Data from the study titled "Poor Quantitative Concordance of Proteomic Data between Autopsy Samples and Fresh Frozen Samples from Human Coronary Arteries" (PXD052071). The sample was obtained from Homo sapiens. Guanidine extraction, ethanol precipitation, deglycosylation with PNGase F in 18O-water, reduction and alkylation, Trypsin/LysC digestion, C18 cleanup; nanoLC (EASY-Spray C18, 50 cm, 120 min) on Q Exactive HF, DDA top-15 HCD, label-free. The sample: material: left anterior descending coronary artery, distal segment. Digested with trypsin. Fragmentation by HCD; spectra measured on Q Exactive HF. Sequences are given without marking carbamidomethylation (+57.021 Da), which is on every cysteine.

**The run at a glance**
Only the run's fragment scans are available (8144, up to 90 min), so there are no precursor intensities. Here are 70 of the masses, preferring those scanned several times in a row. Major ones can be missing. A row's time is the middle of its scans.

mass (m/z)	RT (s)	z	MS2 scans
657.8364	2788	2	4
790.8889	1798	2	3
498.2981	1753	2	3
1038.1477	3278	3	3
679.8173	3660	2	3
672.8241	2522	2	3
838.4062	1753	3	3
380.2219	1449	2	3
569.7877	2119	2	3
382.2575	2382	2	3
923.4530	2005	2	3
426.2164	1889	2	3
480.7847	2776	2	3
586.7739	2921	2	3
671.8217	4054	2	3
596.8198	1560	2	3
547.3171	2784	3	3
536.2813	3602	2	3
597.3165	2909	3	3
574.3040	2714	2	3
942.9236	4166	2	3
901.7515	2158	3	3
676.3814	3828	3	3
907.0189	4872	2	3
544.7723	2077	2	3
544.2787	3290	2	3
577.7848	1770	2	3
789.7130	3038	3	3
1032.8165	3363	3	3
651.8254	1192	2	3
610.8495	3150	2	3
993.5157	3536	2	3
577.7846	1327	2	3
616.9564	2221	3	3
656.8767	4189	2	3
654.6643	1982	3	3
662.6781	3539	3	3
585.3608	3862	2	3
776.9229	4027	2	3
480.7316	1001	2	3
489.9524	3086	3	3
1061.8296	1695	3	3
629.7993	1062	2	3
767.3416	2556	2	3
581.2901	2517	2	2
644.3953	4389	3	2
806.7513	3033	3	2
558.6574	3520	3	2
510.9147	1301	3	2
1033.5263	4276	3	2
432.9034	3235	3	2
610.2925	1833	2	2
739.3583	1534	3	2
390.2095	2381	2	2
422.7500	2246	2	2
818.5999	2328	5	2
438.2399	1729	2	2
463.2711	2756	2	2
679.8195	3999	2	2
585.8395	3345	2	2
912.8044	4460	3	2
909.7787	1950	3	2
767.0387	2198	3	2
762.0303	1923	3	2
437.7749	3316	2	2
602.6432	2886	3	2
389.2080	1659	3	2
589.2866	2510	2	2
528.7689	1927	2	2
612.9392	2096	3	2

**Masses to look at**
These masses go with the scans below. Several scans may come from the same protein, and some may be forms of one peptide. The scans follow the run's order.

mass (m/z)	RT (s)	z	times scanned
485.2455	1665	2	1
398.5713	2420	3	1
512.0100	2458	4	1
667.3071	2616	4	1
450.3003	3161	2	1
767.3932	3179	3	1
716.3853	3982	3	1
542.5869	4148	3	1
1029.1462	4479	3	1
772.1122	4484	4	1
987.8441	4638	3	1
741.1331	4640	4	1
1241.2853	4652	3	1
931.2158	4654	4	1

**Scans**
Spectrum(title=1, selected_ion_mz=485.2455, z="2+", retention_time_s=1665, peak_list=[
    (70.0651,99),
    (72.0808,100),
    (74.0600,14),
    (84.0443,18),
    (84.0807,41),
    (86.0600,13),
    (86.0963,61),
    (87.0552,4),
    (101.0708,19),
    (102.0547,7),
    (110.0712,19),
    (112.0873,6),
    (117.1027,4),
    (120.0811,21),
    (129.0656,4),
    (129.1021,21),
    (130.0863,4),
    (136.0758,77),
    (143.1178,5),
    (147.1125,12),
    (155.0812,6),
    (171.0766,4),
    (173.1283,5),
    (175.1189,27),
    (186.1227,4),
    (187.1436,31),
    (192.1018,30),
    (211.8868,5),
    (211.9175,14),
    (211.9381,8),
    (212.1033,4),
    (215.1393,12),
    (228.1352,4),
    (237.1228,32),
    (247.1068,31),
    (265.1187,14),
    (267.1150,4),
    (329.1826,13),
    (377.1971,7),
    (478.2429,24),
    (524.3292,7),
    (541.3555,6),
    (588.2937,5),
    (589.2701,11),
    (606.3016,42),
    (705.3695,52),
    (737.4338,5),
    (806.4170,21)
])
Annotation: [(175.12, "y1 +R"), (377.20, "y3 +MA"), (478.24, "y4 +T"), (606.30, "y5 +Q"), (705.37, "y6 +V"), (806.42, "y7 +T"), (265.12, "b2 +YT"), (588.29, "y5-H2O"), (589.27, "y5-NH3"), (247.11, "b2-H2O"), (237.12, "a2"), (228.14, "int VQ"), (329.18, "int TVQ"), (72.08, "imm. V"), (74.06, "imm. T"), (84.04, "imm. Q-NH3"), (101.07, "imm. Q"), (112.09, "imm. R-NH3"), (136.08, "imm. Y")]
Likeliest peptide: YTVQTMAR
Assignment confidence: 0.99
Other contenders: none close

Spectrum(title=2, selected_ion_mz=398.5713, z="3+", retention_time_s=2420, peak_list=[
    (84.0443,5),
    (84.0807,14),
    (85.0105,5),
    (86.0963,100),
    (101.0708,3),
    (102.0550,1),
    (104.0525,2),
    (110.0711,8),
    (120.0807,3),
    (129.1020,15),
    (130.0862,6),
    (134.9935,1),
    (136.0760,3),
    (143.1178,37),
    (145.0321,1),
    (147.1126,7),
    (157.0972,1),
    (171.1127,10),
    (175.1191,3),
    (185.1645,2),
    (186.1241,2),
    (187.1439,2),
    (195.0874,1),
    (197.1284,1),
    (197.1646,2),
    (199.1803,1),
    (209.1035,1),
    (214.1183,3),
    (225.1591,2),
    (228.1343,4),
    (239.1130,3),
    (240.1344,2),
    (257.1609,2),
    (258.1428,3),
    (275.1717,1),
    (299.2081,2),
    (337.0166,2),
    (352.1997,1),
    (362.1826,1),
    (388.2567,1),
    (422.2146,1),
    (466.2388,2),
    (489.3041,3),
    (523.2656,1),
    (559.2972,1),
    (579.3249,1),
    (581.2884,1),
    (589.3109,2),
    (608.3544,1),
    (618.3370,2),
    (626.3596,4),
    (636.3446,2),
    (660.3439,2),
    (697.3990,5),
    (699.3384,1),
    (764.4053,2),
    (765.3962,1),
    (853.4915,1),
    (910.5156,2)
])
Annotation: [(147.11, "y1 +K"), (275.17, "y2 +Q"), (388.26, "y3 +L"), (489.30, "y4 +T"), (626.36, "y5 +H"), (697.40, "y6 +A"), (853.49, "y8 +GV"), (910.52, "y9 +G"), (171.11, "b2 +GL"), (129.10, "y1-H2O"), (130.09, "y1-NH3"), (257.16, "y2-H2O"), (258.14, "y2-NH3"), (608.35, "y5-H2O"), (143.12, "a2"), (157.10, "int GV"), (209.10, "int AH"), (214.12, "int GGV"), (228.13, "int LGG"), (239.11, "int HT"), (352.20, "int HTL"), (84.04, "imm. Q-NH3"), (84.08, "imm. K-NH3"), (86.10, "imm. L/I"), (101.07, "imm. Q"), (110.07, "imm. H")]
Likeliest peptide: GLLGGVAHTLQK
Assignment confidence: 0.99
Other contenders: none close

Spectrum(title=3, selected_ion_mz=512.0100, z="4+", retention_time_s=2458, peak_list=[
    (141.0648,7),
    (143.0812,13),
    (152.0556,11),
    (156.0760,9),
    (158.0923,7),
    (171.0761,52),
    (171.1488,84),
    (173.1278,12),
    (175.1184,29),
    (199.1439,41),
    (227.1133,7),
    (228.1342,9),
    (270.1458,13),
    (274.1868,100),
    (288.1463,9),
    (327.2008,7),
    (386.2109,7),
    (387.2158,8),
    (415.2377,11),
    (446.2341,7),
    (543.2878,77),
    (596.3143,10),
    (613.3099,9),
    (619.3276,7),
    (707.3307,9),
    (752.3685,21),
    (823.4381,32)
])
Annotation: [(175.12, "y1 +R"), (274.19, "y2 +V"), (446.23, "y4 +GD"), (543.29, "y5 +P"), (288.15, "b2 +MR"), (387.22, "b3 +V"), (613.31, "b5 +PE"), (158.09, "y1-NH3")]
Likeliest peptide: MRVPEGPGAHEEVLPGDVR
Assignment confidence: 0.90
Other contenders: none close

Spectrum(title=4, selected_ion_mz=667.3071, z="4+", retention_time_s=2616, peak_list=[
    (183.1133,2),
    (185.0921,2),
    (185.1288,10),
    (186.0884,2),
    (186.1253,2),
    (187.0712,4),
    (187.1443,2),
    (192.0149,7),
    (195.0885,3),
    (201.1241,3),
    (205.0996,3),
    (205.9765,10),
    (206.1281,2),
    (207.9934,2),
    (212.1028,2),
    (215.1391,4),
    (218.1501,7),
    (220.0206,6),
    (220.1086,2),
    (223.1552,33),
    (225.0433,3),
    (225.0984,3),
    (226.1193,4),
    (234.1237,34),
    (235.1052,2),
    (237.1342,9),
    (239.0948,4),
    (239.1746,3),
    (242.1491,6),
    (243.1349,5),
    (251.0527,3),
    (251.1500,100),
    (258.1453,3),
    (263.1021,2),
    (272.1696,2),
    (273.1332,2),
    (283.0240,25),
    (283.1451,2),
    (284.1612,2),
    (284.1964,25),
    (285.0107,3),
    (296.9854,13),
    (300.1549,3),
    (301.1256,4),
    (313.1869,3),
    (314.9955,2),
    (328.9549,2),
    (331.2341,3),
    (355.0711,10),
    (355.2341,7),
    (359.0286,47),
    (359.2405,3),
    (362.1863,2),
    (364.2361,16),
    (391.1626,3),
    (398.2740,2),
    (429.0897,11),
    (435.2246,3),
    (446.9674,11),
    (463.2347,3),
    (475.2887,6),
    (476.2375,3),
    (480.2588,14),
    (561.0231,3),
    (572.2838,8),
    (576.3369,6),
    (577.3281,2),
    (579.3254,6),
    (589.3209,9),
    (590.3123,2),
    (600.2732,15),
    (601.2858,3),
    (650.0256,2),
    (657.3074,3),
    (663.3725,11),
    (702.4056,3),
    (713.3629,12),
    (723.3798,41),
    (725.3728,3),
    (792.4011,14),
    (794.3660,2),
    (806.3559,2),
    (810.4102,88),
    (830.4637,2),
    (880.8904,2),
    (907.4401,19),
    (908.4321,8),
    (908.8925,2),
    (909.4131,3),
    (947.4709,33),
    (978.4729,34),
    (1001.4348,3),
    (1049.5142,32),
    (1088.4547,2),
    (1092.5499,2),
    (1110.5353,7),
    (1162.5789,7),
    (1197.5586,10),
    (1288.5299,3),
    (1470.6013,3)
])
Annotation: [(480.26, "y4"), (579.33, "y5 +V"), (723.38, "y7 +GS"), (810.41, "y8 +S"), (947.47, "y9 +H"), (1110.54, "y10 +Y"), (1197.56, "y11 +S"), (908.89, "y18++"), (251.15, "b2 +LH"), (364.24, "b3 +L"), (713.36, "b6 +EGY"), (907.44, "b8 +HG"), (463.23, "y4-NH3"), (792.40, "y8-H2O"), (223.16, "a2"), (187.07, "int EG"), (195.09, "int HG"), (215.14, "int LE-CO"), (225.10, "int HS"), (243.13, "int LE"), (300.15, "int LEG")]
Likeliest peptide: LHLEGYHGTAGDSMSYHSGSVFSAR
Assignment confidence: 0.99
Other contenders: none close
Probable co-eluting peptide: GILAADESTGSIAK (2+, m/z 666.85): y2 218.15, b3 284.20, y3 331.23, b4 355.23, y5 475.29, y6 576.34, y7 663.37, y10 978.47, y11 1049.51

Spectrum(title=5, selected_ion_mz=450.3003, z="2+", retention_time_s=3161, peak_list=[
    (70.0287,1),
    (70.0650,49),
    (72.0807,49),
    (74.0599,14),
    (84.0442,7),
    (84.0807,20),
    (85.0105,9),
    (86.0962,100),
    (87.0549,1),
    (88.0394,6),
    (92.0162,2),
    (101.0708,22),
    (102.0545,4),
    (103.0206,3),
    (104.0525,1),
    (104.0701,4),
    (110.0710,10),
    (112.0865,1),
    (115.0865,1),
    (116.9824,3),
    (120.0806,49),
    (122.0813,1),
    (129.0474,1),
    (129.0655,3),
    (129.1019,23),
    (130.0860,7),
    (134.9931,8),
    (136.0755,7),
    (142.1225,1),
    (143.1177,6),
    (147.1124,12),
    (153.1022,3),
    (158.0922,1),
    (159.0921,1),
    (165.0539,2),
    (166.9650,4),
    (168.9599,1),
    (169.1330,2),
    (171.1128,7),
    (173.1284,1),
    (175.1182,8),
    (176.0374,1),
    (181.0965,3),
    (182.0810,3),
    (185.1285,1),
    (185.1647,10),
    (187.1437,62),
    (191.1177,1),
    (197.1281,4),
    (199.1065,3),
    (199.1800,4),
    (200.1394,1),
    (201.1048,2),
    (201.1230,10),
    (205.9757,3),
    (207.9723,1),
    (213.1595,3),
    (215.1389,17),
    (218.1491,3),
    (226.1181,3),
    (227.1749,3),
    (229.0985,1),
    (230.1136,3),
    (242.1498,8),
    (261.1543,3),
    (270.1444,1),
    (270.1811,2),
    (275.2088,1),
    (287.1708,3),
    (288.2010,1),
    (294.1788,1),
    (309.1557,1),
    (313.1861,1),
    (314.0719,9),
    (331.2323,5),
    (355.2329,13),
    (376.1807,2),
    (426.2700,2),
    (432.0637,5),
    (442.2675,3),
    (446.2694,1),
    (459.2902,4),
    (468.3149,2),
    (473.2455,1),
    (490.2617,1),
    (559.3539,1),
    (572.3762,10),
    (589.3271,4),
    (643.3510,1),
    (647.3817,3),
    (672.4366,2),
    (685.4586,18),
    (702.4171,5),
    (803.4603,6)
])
Annotation: [(147.11, "y1 +K"), (218.15, "y2 +A"), (331.23, "y3 +I"), (459.29, "y4 +Q"), (572.38, "y5 +L"), (685.46, "y6 +L"), (215.14, "b2 +TL"), (129.10, "y1-H2O"), (130.09, "y1-NH3"), (200.14, "y2-H2O"), (201.12, "y2-NH3"), (442.27, "y4-NH3"), (197.13, "b2-H2O"), (74.06, "a1"), (187.14, "a2"), (313.19, "int QIA"), (355.23, "int LLQ"), (426.27, "int LQIA"), (468.31, "int LLLQ"), (84.04, "imm. Q-NH3"), (84.08, "imm. K-NH3"), (86.10, "imm. L/I"), (101.07, "imm. Q")]
Likeliest peptide: TLLLQIAK
Assignment confidence: 0.99
Other contenders: none close

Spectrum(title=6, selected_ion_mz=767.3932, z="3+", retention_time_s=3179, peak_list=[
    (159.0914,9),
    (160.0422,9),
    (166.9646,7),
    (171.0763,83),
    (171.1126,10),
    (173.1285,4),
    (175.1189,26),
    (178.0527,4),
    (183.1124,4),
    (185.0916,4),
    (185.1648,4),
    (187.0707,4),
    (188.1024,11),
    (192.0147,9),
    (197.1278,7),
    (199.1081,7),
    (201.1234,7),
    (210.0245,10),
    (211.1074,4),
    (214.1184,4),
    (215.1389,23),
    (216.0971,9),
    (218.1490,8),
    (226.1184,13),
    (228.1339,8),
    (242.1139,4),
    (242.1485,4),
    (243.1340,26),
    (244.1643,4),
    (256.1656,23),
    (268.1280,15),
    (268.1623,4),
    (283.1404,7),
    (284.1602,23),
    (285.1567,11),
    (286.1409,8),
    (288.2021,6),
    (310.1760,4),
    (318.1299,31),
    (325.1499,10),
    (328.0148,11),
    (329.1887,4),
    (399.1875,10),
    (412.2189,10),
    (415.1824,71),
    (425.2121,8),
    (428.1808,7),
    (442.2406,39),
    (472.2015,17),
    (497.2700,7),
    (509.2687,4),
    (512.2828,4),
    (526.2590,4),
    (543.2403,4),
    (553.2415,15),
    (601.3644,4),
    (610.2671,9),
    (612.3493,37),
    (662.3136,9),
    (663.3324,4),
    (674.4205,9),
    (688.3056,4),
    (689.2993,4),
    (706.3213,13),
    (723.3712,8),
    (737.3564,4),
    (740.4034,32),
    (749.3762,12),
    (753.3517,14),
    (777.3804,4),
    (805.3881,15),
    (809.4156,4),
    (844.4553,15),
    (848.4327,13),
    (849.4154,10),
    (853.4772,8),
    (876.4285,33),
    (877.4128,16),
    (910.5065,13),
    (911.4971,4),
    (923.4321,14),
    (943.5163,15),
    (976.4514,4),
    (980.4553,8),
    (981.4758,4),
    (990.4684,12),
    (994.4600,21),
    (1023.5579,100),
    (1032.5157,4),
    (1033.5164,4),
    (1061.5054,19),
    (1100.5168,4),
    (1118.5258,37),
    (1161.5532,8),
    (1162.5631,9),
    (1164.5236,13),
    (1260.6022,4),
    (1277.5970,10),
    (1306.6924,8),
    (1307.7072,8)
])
Annotation: [(175.12, "y1 +R"), (329.19, "y3 +GP"), (442.24, "y4 +P[+15.9949]"), (612.35, "y6 +GL"), (740.40, "y7 +Q"), (853.48, "y8 +I"), (910.51, "y9 +G"), (1023.56, "y10 +P[+15.9949]"), (512.28, "y10++"), (1306.69, "y13 +P[+15.9949]GL"), (285.16, "b3 +GVQ"), (753.35, "b8"), (923.43, "b10 +P[+15.9949]G"), (994.46, "b11 +A"), (1164.52, "b13 +P[+15.9949]G"), (1277.60, "b14 +L"), (425.21, "y4-NH3"), (723.37, "y7-NH3"), (268.13, "b3-NH3"), (325.15, "b4-NH3"), (976.45, "b11-H2O"), (1260.60, "b14-NH3"), (242.11, "int P[+15.9949]GA"), (283.14, "int QGP"), (284.16, "int P[+15.9949]GL"), (412.22, "int P[+15.9949]GIQ"), (428.18, "int QGEP[+15.9949]"), (1307.71, "y13 13C")]
Likeliest peptide: GVQGPQGEP[+15.9949]GAP[+15.9949]GLP[+15.9949]GIQGLP[+15.9949]GPR
Assignment confidence: 0.70
Other contenders: another sequence or form (0.30)

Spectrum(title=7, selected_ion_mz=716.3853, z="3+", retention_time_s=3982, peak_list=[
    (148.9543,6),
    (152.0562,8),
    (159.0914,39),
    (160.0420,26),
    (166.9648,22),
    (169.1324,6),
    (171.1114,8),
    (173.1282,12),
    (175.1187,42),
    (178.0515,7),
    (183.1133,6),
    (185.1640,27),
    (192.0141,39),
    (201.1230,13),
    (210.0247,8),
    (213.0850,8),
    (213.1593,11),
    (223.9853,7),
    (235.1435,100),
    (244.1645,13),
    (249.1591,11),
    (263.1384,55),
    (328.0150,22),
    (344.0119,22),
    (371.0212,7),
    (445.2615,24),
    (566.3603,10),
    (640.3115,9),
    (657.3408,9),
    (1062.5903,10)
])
Annotation: [(175.12, "y1 +R"), (445.26, "y3 +NR"), (657.34, "y5 +PD"), (263.14, "b2 +VY"), (640.31, "y5-NH3"), (1062.59, "y9-NH3"), (235.14, "a2"), (171.11, "int IG"), (185.16, "int LV-CO"), (213.09, "int PD"), (213.16, "int LV"), (159.09, "imm. W")]
Likeliest peptide: VYIGSFWSQPLLVPDNRR
Assignment confidence: 0.60
Other contenders: another sequence or form (0.40)

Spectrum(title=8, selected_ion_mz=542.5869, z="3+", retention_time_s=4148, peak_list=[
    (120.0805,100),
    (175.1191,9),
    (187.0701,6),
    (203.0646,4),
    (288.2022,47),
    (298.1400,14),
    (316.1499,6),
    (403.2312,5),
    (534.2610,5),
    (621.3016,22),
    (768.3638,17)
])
Annotation: [(175.12, "y1 +R"), (288.20, "y2 +L"), (403.23, "y3 +D"), (534.26, "y4 +M"), (621.30, "y5 +S"), (768.36, "y6 +F"), (203.06, "b2 +DS"), (316.15, "b3 +L"), (298.14, "b3-H2O"), (187.07, "int GE"), (120.08, "imm. F")]
Likeliest peptide: DSLLQDGEFSMDLR
Assignment confidence: 0.99
Other contenders: none close

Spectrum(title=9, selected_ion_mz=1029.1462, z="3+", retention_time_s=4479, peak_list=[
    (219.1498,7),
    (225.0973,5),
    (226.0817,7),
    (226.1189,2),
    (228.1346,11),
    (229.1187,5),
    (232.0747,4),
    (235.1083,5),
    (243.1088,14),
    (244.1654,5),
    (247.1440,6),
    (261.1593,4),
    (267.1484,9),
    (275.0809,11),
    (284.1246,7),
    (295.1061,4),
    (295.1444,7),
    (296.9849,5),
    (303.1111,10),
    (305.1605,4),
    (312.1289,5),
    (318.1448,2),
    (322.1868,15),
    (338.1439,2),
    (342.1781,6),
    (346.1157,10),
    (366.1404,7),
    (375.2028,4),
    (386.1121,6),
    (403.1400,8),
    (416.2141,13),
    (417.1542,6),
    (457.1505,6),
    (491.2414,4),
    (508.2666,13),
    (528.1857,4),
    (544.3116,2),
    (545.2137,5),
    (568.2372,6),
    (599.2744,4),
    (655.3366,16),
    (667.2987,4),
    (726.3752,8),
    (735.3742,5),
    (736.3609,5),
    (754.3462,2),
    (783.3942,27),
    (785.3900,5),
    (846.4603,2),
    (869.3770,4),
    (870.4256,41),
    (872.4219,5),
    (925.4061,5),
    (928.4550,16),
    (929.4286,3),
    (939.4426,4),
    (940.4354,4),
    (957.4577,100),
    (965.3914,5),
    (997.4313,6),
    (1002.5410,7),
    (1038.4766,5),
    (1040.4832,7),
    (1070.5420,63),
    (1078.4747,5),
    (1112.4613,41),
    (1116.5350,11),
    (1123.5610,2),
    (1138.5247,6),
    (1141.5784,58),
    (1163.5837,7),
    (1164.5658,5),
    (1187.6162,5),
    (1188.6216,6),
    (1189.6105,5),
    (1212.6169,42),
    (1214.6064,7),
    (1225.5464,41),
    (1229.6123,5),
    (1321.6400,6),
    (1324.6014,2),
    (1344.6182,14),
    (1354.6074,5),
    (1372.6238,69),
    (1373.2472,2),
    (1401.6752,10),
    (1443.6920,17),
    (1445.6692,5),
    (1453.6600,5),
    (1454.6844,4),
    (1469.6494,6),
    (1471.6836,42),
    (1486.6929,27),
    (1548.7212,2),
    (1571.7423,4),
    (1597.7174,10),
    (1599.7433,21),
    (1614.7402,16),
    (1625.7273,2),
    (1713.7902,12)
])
Annotation: [(322.19, "y2 +FR"), (508.27, "y3 +W"), (655.34, "y4 +F"), (726.38, "y5 +A"), (783.39, "y6 +G"), (870.43, "y7 +S"), (957.46, "y8 +S"), (1070.54, "y9 +L"), (1141.58, "y10 +A"), (1212.62, "y11 +A"), (1486.69, "y13 +NC"), (1614.74, "y14 +Q"), (235.11, "b2 +FS"), (754.35, "b6"), (869.38, "b7 +D"), (997.43, "b8 +Q"), (1112.46, "b9 +D"), (1225.55, "b10 +L"), (1372.62, "b11 +F"), (1471.68, "b12 +V"), (1599.74, "b13 +Q"), (1713.79, "b14 +N"), (305.16, "y2-NH3"), (491.24, "y3-NH3"), (939.44, "y8-H2O"), (940.44, "y8-NH3"), (1123.56, "y10-H2O"), (1469.65, "y13-NH3"), (1597.72, "y14-NH3"), (318.14, "b3-H2O"), (1354.61, "b11-H2O"), (1453.66, "b12-H2O"), (1344.62, "a11"), (1443.69, "a12"), (1571.74, "a13"), (219.15, "int FV-CO"), (228.13, "int VQ"), (229.12, "int DL"), (232.07, "int CA"), (243.11, "int QN"), (247.14, "int FV"), (261.16, "int LF"), (275.08, "int NC"), (303.11, "int CAA"), (342.18, "int VQN"), (346.12, "int NCA"), (375.20, "int FVQ"), (403.14, "int QNC"), (417.15, "int NCAA")]
Likeliest peptide: FSTFDRDQDLFVQNCAALSSGAFWFR
Assignment confidence: 0.99
Other contenders: none close

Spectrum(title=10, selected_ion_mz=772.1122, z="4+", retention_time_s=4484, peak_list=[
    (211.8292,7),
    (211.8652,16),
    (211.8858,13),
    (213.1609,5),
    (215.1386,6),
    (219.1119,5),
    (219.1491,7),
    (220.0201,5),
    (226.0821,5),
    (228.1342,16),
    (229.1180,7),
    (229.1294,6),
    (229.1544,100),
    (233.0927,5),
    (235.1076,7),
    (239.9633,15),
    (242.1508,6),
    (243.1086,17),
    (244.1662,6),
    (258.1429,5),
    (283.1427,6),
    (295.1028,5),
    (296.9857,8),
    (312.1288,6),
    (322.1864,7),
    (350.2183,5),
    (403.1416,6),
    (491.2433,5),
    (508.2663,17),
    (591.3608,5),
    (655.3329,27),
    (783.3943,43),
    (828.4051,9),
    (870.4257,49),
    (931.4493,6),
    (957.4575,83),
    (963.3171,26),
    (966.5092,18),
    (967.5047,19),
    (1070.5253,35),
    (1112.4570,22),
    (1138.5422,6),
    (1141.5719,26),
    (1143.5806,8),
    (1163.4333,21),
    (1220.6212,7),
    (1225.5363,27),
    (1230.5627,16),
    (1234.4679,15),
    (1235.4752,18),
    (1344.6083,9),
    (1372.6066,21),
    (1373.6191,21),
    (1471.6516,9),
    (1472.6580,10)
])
The same neutral mass as scan 9, at another charge and at about the same time. Recurring here: that scan's y2, y3, y4, y6, y7, y8, y9 and y10.
Annotation: [(322.19, "y2 +FR"), (508.27, "y3 +W"), (655.33, "y4 +F"), (783.39, "y6 +GA"), (870.43, "y7 +S"), (957.46, "y8 +S"), (1070.53, "y9 +L"), (1141.57, "y10 +A"), (235.11, "b2 +FS"), (1112.46, "b9"), (1225.54, "b10 +L"), (1372.61, "b11 +F"), (491.24, "y3-NH3"), (1373.62, "b24-H2O++"), (219.11, "int AF"), (228.13, "int VQ"), (229.12, "int DL"), (243.11, "int QN"), (403.14, "int QNC")]
Likeliest peptide: FSTFDRDQDLFVQNCAALSSGAFWFR
Assignment confidence: 0.90
Other contenders: none close

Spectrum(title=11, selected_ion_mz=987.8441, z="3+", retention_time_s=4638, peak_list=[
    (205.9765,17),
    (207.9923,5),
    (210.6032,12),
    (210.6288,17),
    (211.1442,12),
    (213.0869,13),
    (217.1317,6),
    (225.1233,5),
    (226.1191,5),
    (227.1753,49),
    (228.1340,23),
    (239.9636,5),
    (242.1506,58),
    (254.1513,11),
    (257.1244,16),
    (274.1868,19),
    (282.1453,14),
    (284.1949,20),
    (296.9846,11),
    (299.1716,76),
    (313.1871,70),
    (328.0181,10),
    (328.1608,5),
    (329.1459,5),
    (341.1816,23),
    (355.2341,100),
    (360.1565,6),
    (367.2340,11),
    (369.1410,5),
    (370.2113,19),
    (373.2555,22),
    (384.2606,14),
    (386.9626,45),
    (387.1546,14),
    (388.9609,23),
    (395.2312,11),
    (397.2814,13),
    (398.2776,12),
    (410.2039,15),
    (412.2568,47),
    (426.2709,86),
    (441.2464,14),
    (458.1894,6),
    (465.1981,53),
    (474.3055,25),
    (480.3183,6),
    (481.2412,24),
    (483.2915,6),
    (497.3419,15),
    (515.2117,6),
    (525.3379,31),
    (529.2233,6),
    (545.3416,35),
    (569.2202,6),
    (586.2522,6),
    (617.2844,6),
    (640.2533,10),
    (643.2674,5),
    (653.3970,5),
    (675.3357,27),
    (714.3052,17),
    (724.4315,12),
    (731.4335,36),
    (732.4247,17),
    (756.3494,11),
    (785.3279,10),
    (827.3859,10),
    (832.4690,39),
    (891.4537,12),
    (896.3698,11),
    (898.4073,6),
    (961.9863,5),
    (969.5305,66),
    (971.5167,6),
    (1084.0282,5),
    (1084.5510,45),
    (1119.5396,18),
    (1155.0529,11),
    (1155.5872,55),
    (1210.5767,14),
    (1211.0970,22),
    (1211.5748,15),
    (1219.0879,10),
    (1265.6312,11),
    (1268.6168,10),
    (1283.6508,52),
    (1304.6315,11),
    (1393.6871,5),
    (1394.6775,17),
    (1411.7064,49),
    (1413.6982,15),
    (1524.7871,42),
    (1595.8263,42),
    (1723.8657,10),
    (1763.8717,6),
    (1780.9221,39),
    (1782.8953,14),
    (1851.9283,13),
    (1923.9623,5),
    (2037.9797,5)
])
Annotation: [(274.19, "y2 +VR"), (373.26, "y3 +V"), (474.31, "y4 +T"), (545.34, "y5 +A"), (731.43, "y6 +W"), (832.47, "y7 +T"), (969.53, "y8 +H"), (1084.55, "y9 +D"), (1155.59, "y10 +A"), (1283.65, "y11 +Q"), (1411.71, "y12 +Q"), (1524.79, "y13 +L"), (1595.83, "y14 +A"), (1723.87, "y15 +Q"), (1780.92, "y16 +G"), (1851.93, "y17 +A"), (961.99, "y18++ +A"), (2037.98, "y19 +D"), (1084.03, "y20++ +E"), (1119.54, "y21++ +A"), (1155.05, "y22++ +A"), (1219.09, "y23++ +Q"), (1268.62, "y24++ +V"), (227.18, "b2 +IL"), (355.23, "b3 +Q"), (426.27, "b4 +A"), (525.34, "b5 +V"), (653.40, "b6 +Q"), (724.43, "b7 +A"), (1265.63, "y11-H2O"), (1393.69, "y12-H2O"), (1394.68, "y12-NH3"), (1763.87, "y16-NH3"), (1210.58, "y23-NH3++"), (398.28, "a4"), (497.34, "a5"), (228.13, "int VQ"), (242.15, "int LQ"), (257.12, "int QQ"), (299.17, "int QAV"), (313.19, "int LQA"), (328.16, "int QQA"), (412.26, "int LQAV"), (441.25, "int QALQ")]
Likeliest peptide: ILQAVQAAEDAAGQALQQADHTWATVVR
Assignment confidence: 0.99
Other contenders: none close

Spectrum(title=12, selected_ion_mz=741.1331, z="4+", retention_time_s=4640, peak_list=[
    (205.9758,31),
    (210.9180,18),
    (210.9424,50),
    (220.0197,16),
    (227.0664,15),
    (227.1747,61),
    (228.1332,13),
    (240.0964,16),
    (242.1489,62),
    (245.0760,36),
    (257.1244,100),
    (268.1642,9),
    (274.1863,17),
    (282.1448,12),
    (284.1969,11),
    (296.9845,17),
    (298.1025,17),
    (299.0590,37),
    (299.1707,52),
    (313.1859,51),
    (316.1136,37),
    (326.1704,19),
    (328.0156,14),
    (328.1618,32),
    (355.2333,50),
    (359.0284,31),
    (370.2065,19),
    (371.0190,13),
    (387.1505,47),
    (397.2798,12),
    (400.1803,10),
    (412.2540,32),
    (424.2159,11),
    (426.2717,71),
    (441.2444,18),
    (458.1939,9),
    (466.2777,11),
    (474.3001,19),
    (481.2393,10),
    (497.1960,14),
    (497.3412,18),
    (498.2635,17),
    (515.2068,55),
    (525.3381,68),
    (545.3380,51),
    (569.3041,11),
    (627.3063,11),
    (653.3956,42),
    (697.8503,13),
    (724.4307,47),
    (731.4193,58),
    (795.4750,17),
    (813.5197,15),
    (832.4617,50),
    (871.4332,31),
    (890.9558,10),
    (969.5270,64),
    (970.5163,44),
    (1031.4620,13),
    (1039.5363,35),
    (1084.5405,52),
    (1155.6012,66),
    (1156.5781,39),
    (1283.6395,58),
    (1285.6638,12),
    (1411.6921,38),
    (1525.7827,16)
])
Same neutral mass as scan 11, at another charge and at about the same time. Shared peaks include scan 11's y5, y6, y7, y8, y9, y10, y11 and y12.
Annotation: [(274.19, "y2 +VR"), (474.30, "y4 +TV"), (545.34, "y5 +A"), (731.42, "y6 +W"), (832.46, "y7 +T"), (969.53, "y8 +H"), (1084.54, "y9 +D"), (1155.60, "y10 +A"), (1283.64, "y11 +Q"), (1411.69, "y12 +Q"), (890.96, "y16++"), (227.17, "b2 +IL"), (355.23, "b3 +Q"), (426.27, "b4 +A"), (525.34, "b5 +V"), (653.40, "b6 +Q"), (724.43, "b7 +A"), (795.48, "b8 +A"), (1039.54, "b10 +ED"), (697.85, "y12-NH3++"), (497.34, "a5"), (227.07, "int ED-H2O"), (228.13, "int VQ"), (242.15, "int LQ"), (245.08, "int ED"), (257.12, "int QQ"), (298.10, "int AED-H2O"), (299.17, "int QAV"), (313.19, "int LQA"), (316.11, "int AED"), (328.16, "int QQA"), (370.21, "int LQQ"), (387.15, "int AAED"), (400.18, "int QAAE"), (412.25, "int LQAV"), (441.24, "int QALQ")]
Likeliest peptide: ILQAVQAAEDAAGQALQQADHTWATVVR
Assignment confidence: 0.99
Other contenders: none close

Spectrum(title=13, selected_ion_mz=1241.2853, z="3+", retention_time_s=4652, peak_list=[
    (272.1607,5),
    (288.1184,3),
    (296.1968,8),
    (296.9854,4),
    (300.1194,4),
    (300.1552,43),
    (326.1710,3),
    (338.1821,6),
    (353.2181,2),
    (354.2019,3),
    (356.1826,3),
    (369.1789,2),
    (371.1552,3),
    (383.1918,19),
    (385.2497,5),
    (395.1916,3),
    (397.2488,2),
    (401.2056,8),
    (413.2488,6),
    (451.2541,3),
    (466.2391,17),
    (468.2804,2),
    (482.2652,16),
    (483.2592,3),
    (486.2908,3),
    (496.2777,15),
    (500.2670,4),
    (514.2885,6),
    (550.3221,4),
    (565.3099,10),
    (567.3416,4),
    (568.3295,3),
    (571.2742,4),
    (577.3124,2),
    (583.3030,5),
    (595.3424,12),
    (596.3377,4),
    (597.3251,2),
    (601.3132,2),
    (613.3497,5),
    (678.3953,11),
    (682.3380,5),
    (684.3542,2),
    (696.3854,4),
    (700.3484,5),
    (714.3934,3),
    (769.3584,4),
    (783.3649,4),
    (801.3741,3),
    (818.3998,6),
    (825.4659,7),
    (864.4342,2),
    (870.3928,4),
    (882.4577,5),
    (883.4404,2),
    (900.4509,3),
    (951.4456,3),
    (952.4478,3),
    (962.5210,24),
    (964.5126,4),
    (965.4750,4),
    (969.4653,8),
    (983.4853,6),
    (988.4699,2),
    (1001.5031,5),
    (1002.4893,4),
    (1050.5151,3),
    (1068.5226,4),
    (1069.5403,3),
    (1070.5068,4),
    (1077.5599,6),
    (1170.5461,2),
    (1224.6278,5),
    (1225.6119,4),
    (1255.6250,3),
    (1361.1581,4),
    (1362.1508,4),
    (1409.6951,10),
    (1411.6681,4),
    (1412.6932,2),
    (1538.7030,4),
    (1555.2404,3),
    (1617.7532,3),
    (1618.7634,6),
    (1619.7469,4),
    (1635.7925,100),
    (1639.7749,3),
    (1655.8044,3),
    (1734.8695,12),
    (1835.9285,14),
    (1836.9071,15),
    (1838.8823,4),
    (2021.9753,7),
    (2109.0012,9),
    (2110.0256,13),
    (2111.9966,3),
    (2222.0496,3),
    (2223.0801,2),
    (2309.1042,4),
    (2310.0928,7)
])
Annotation: [(338.18, "y2 +YR"), (466.24, "y3 +Q"), (565.31, "y4 +V"), (678.40, "y5 +L"), (825.47, "y6 +F"), (962.52, "y7 +H"), (1077.56, "y8 +D"), (1224.63, "y9 +F"), (1409.70, "y11 +GQ"), (1635.79, "y13 +PE"), (818.40, "y13++"), (1734.87, "y14 +V"), (1835.93, "y15 +T"), (2021.98, "y16 +W"), (2109.00, "y17 +S"), (2309.10, "y19 +SL"), (1361.16, "y23++"), (1411.67, "y24++ +T"), (1555.24, "y27++ +TDA"), (300.16, "b3 +LGE"), (514.29, "b5 +LT"), (613.35, "b6 +V"), (714.39, "b7 +T"), (900.45, "b9 +DA"), (1001.50, "b10 +T"), (1617.75, "y13-H2O"), (1618.76, "y13-NH3"), (1002.49, "y16-H2O++"), (496.28, "b5-H2O"), (595.34, "b6-H2O"), (696.39, "b7-H2O"), (882.46, "b9-H2O"), (983.49, "b10-H2O"), (272.16, "a3"), (486.29, "a5"), (288.12, "int TDA"), (300.12, "int PDS"), (326.17, "int VPE"), (383.19, "int VPEG"), (401.21, "int GELT"), (2310.09, "y19 13C")]
Likeliest peptide: LGELTVTDATPDSLSLSWTVPEGQFDHFLVQYR
Assignment confidence: 0.95
Other contenders: none close

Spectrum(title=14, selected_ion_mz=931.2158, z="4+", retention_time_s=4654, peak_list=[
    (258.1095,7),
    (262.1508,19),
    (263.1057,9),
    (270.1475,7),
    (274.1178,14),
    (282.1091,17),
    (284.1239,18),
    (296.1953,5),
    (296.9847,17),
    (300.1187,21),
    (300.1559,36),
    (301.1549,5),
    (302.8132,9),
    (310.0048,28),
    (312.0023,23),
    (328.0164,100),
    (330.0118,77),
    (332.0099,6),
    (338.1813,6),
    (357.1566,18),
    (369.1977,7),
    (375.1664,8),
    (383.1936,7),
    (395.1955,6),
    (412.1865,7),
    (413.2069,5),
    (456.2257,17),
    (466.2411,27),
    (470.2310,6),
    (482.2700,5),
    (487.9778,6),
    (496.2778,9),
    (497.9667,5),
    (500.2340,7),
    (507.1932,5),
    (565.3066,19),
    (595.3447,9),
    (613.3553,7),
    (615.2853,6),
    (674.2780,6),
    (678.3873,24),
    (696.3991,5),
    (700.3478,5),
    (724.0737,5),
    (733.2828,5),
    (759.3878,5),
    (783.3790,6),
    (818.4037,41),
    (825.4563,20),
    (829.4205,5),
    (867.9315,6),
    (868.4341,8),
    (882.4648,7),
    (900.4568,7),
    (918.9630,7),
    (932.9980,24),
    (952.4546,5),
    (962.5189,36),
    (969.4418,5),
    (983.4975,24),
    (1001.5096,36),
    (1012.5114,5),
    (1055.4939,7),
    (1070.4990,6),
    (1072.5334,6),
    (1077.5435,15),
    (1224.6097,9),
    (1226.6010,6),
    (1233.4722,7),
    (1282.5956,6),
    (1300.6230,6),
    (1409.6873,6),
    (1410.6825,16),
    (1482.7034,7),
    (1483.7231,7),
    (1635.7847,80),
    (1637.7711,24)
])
Same neutral mass as scan 13, at another charge and at about the same time. The peaks in common include scan 13's y5, y6, y7, y8, y9, y11, y13 and y13++.
Annotation: [(338.18, "y2 +YR"), (466.24, "y3 +Q"), (565.31, "y4 +V"), (678.39, "y5 +L"), (825.46, "y6 +F"), (962.52, "y7 +H"), (1077.54, "y8 +D"), (1224.61, "y9 +F"), (1409.69, "y11 +GQ"), (1635.78, "y13 +PE"), (818.40, "y13++"), (867.93, "y14++ +V"), (300.16, "b3 +LGE"), (613.36, "b6 +LTV"), (829.42, "b8 +TD"), (900.46, "b9 +A"), (1001.51, "b10 +T"), (1300.62, "b13 +PDS"), (496.28, "b5-H2O"), (595.34, "b6-H2O"), (696.40, "b7-H2O"), (882.46, "b9-H2O"), (983.50, "b10-H2O"), (1282.60, "b13-H2O"), (274.12, "int SW"), (282.11, "int PDS-H2O"), (284.12, "int PEG"), (300.12, "int PDS"), (357.16, "int SWT-H2O"), (375.17, "int SWT"), (383.19, "int VPEG"), (500.23, "int PDSLS"), (674.28, "int PEGQFD"), (868.43, "y14++ 13C")]
Likeliest peptide: LGELTVTDATPDSLSLSWTVPEGQFDHFLVQYR
Assignment confidence: 0.99
Other contenders: none close

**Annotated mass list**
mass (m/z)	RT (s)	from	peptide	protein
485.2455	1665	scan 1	YTVQTMAR	PLIN1
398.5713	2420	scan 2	GLLGGVAHTLQK	PLIN1
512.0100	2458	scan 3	MRVPEGPGAHEEVLPGDVR	TNXB
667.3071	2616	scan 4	LHLEGYHGTAGDSMSYHSGSVFSAR	TNXB
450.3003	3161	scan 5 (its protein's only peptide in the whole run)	TLLLQIAK	TNNI3 (rests on one peptide)
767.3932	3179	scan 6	GVQGPQGEP[+15.9949]GAP[+15.9949]GLP[+15.9949]GIQGLP[+15.9949]GPR (uncertain)	COL16A1, if the peptide is right
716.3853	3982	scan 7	VYIGSFWSQPLLVPDNRR (uncertain)	EHD2, if the peptide is right
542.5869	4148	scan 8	DSLLQDGEFSMDLR	PFN1
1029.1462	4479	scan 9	FSTFDRDQDLFVQNCAALSSGAFWFR	MFAP4
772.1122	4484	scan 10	FSTFDRDQDLFVQNCAALSSGAFWFR	MFAP4
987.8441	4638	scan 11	ILQAVQAAEDAAGQALQQADHTWATVVR	LAMA5
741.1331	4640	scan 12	ILQAVQAAEDAAGQALQQADHTWATVVR	LAMA5
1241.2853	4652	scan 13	LGELTVTDATPDSLSLSWTVPEGQFDHFLVQYR	TNXB
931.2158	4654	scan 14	LGELTVTDATPDSLSLSWTVPEGQFDHFLVQYR	TNXB

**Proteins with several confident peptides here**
- Scans 1 and 2: 2 peptides of Perilipin-1 (PLIN1, O60240). These scans cover residues 232-239 and 330-341 of its 522 residues.
- Scans 3, 4, 13 and 14: 3 peptides of Tenascin-X (TNXB, P22105). These scans cover residues 995-1013, 1990-2022 and 4147-4171 of its 4244 residues.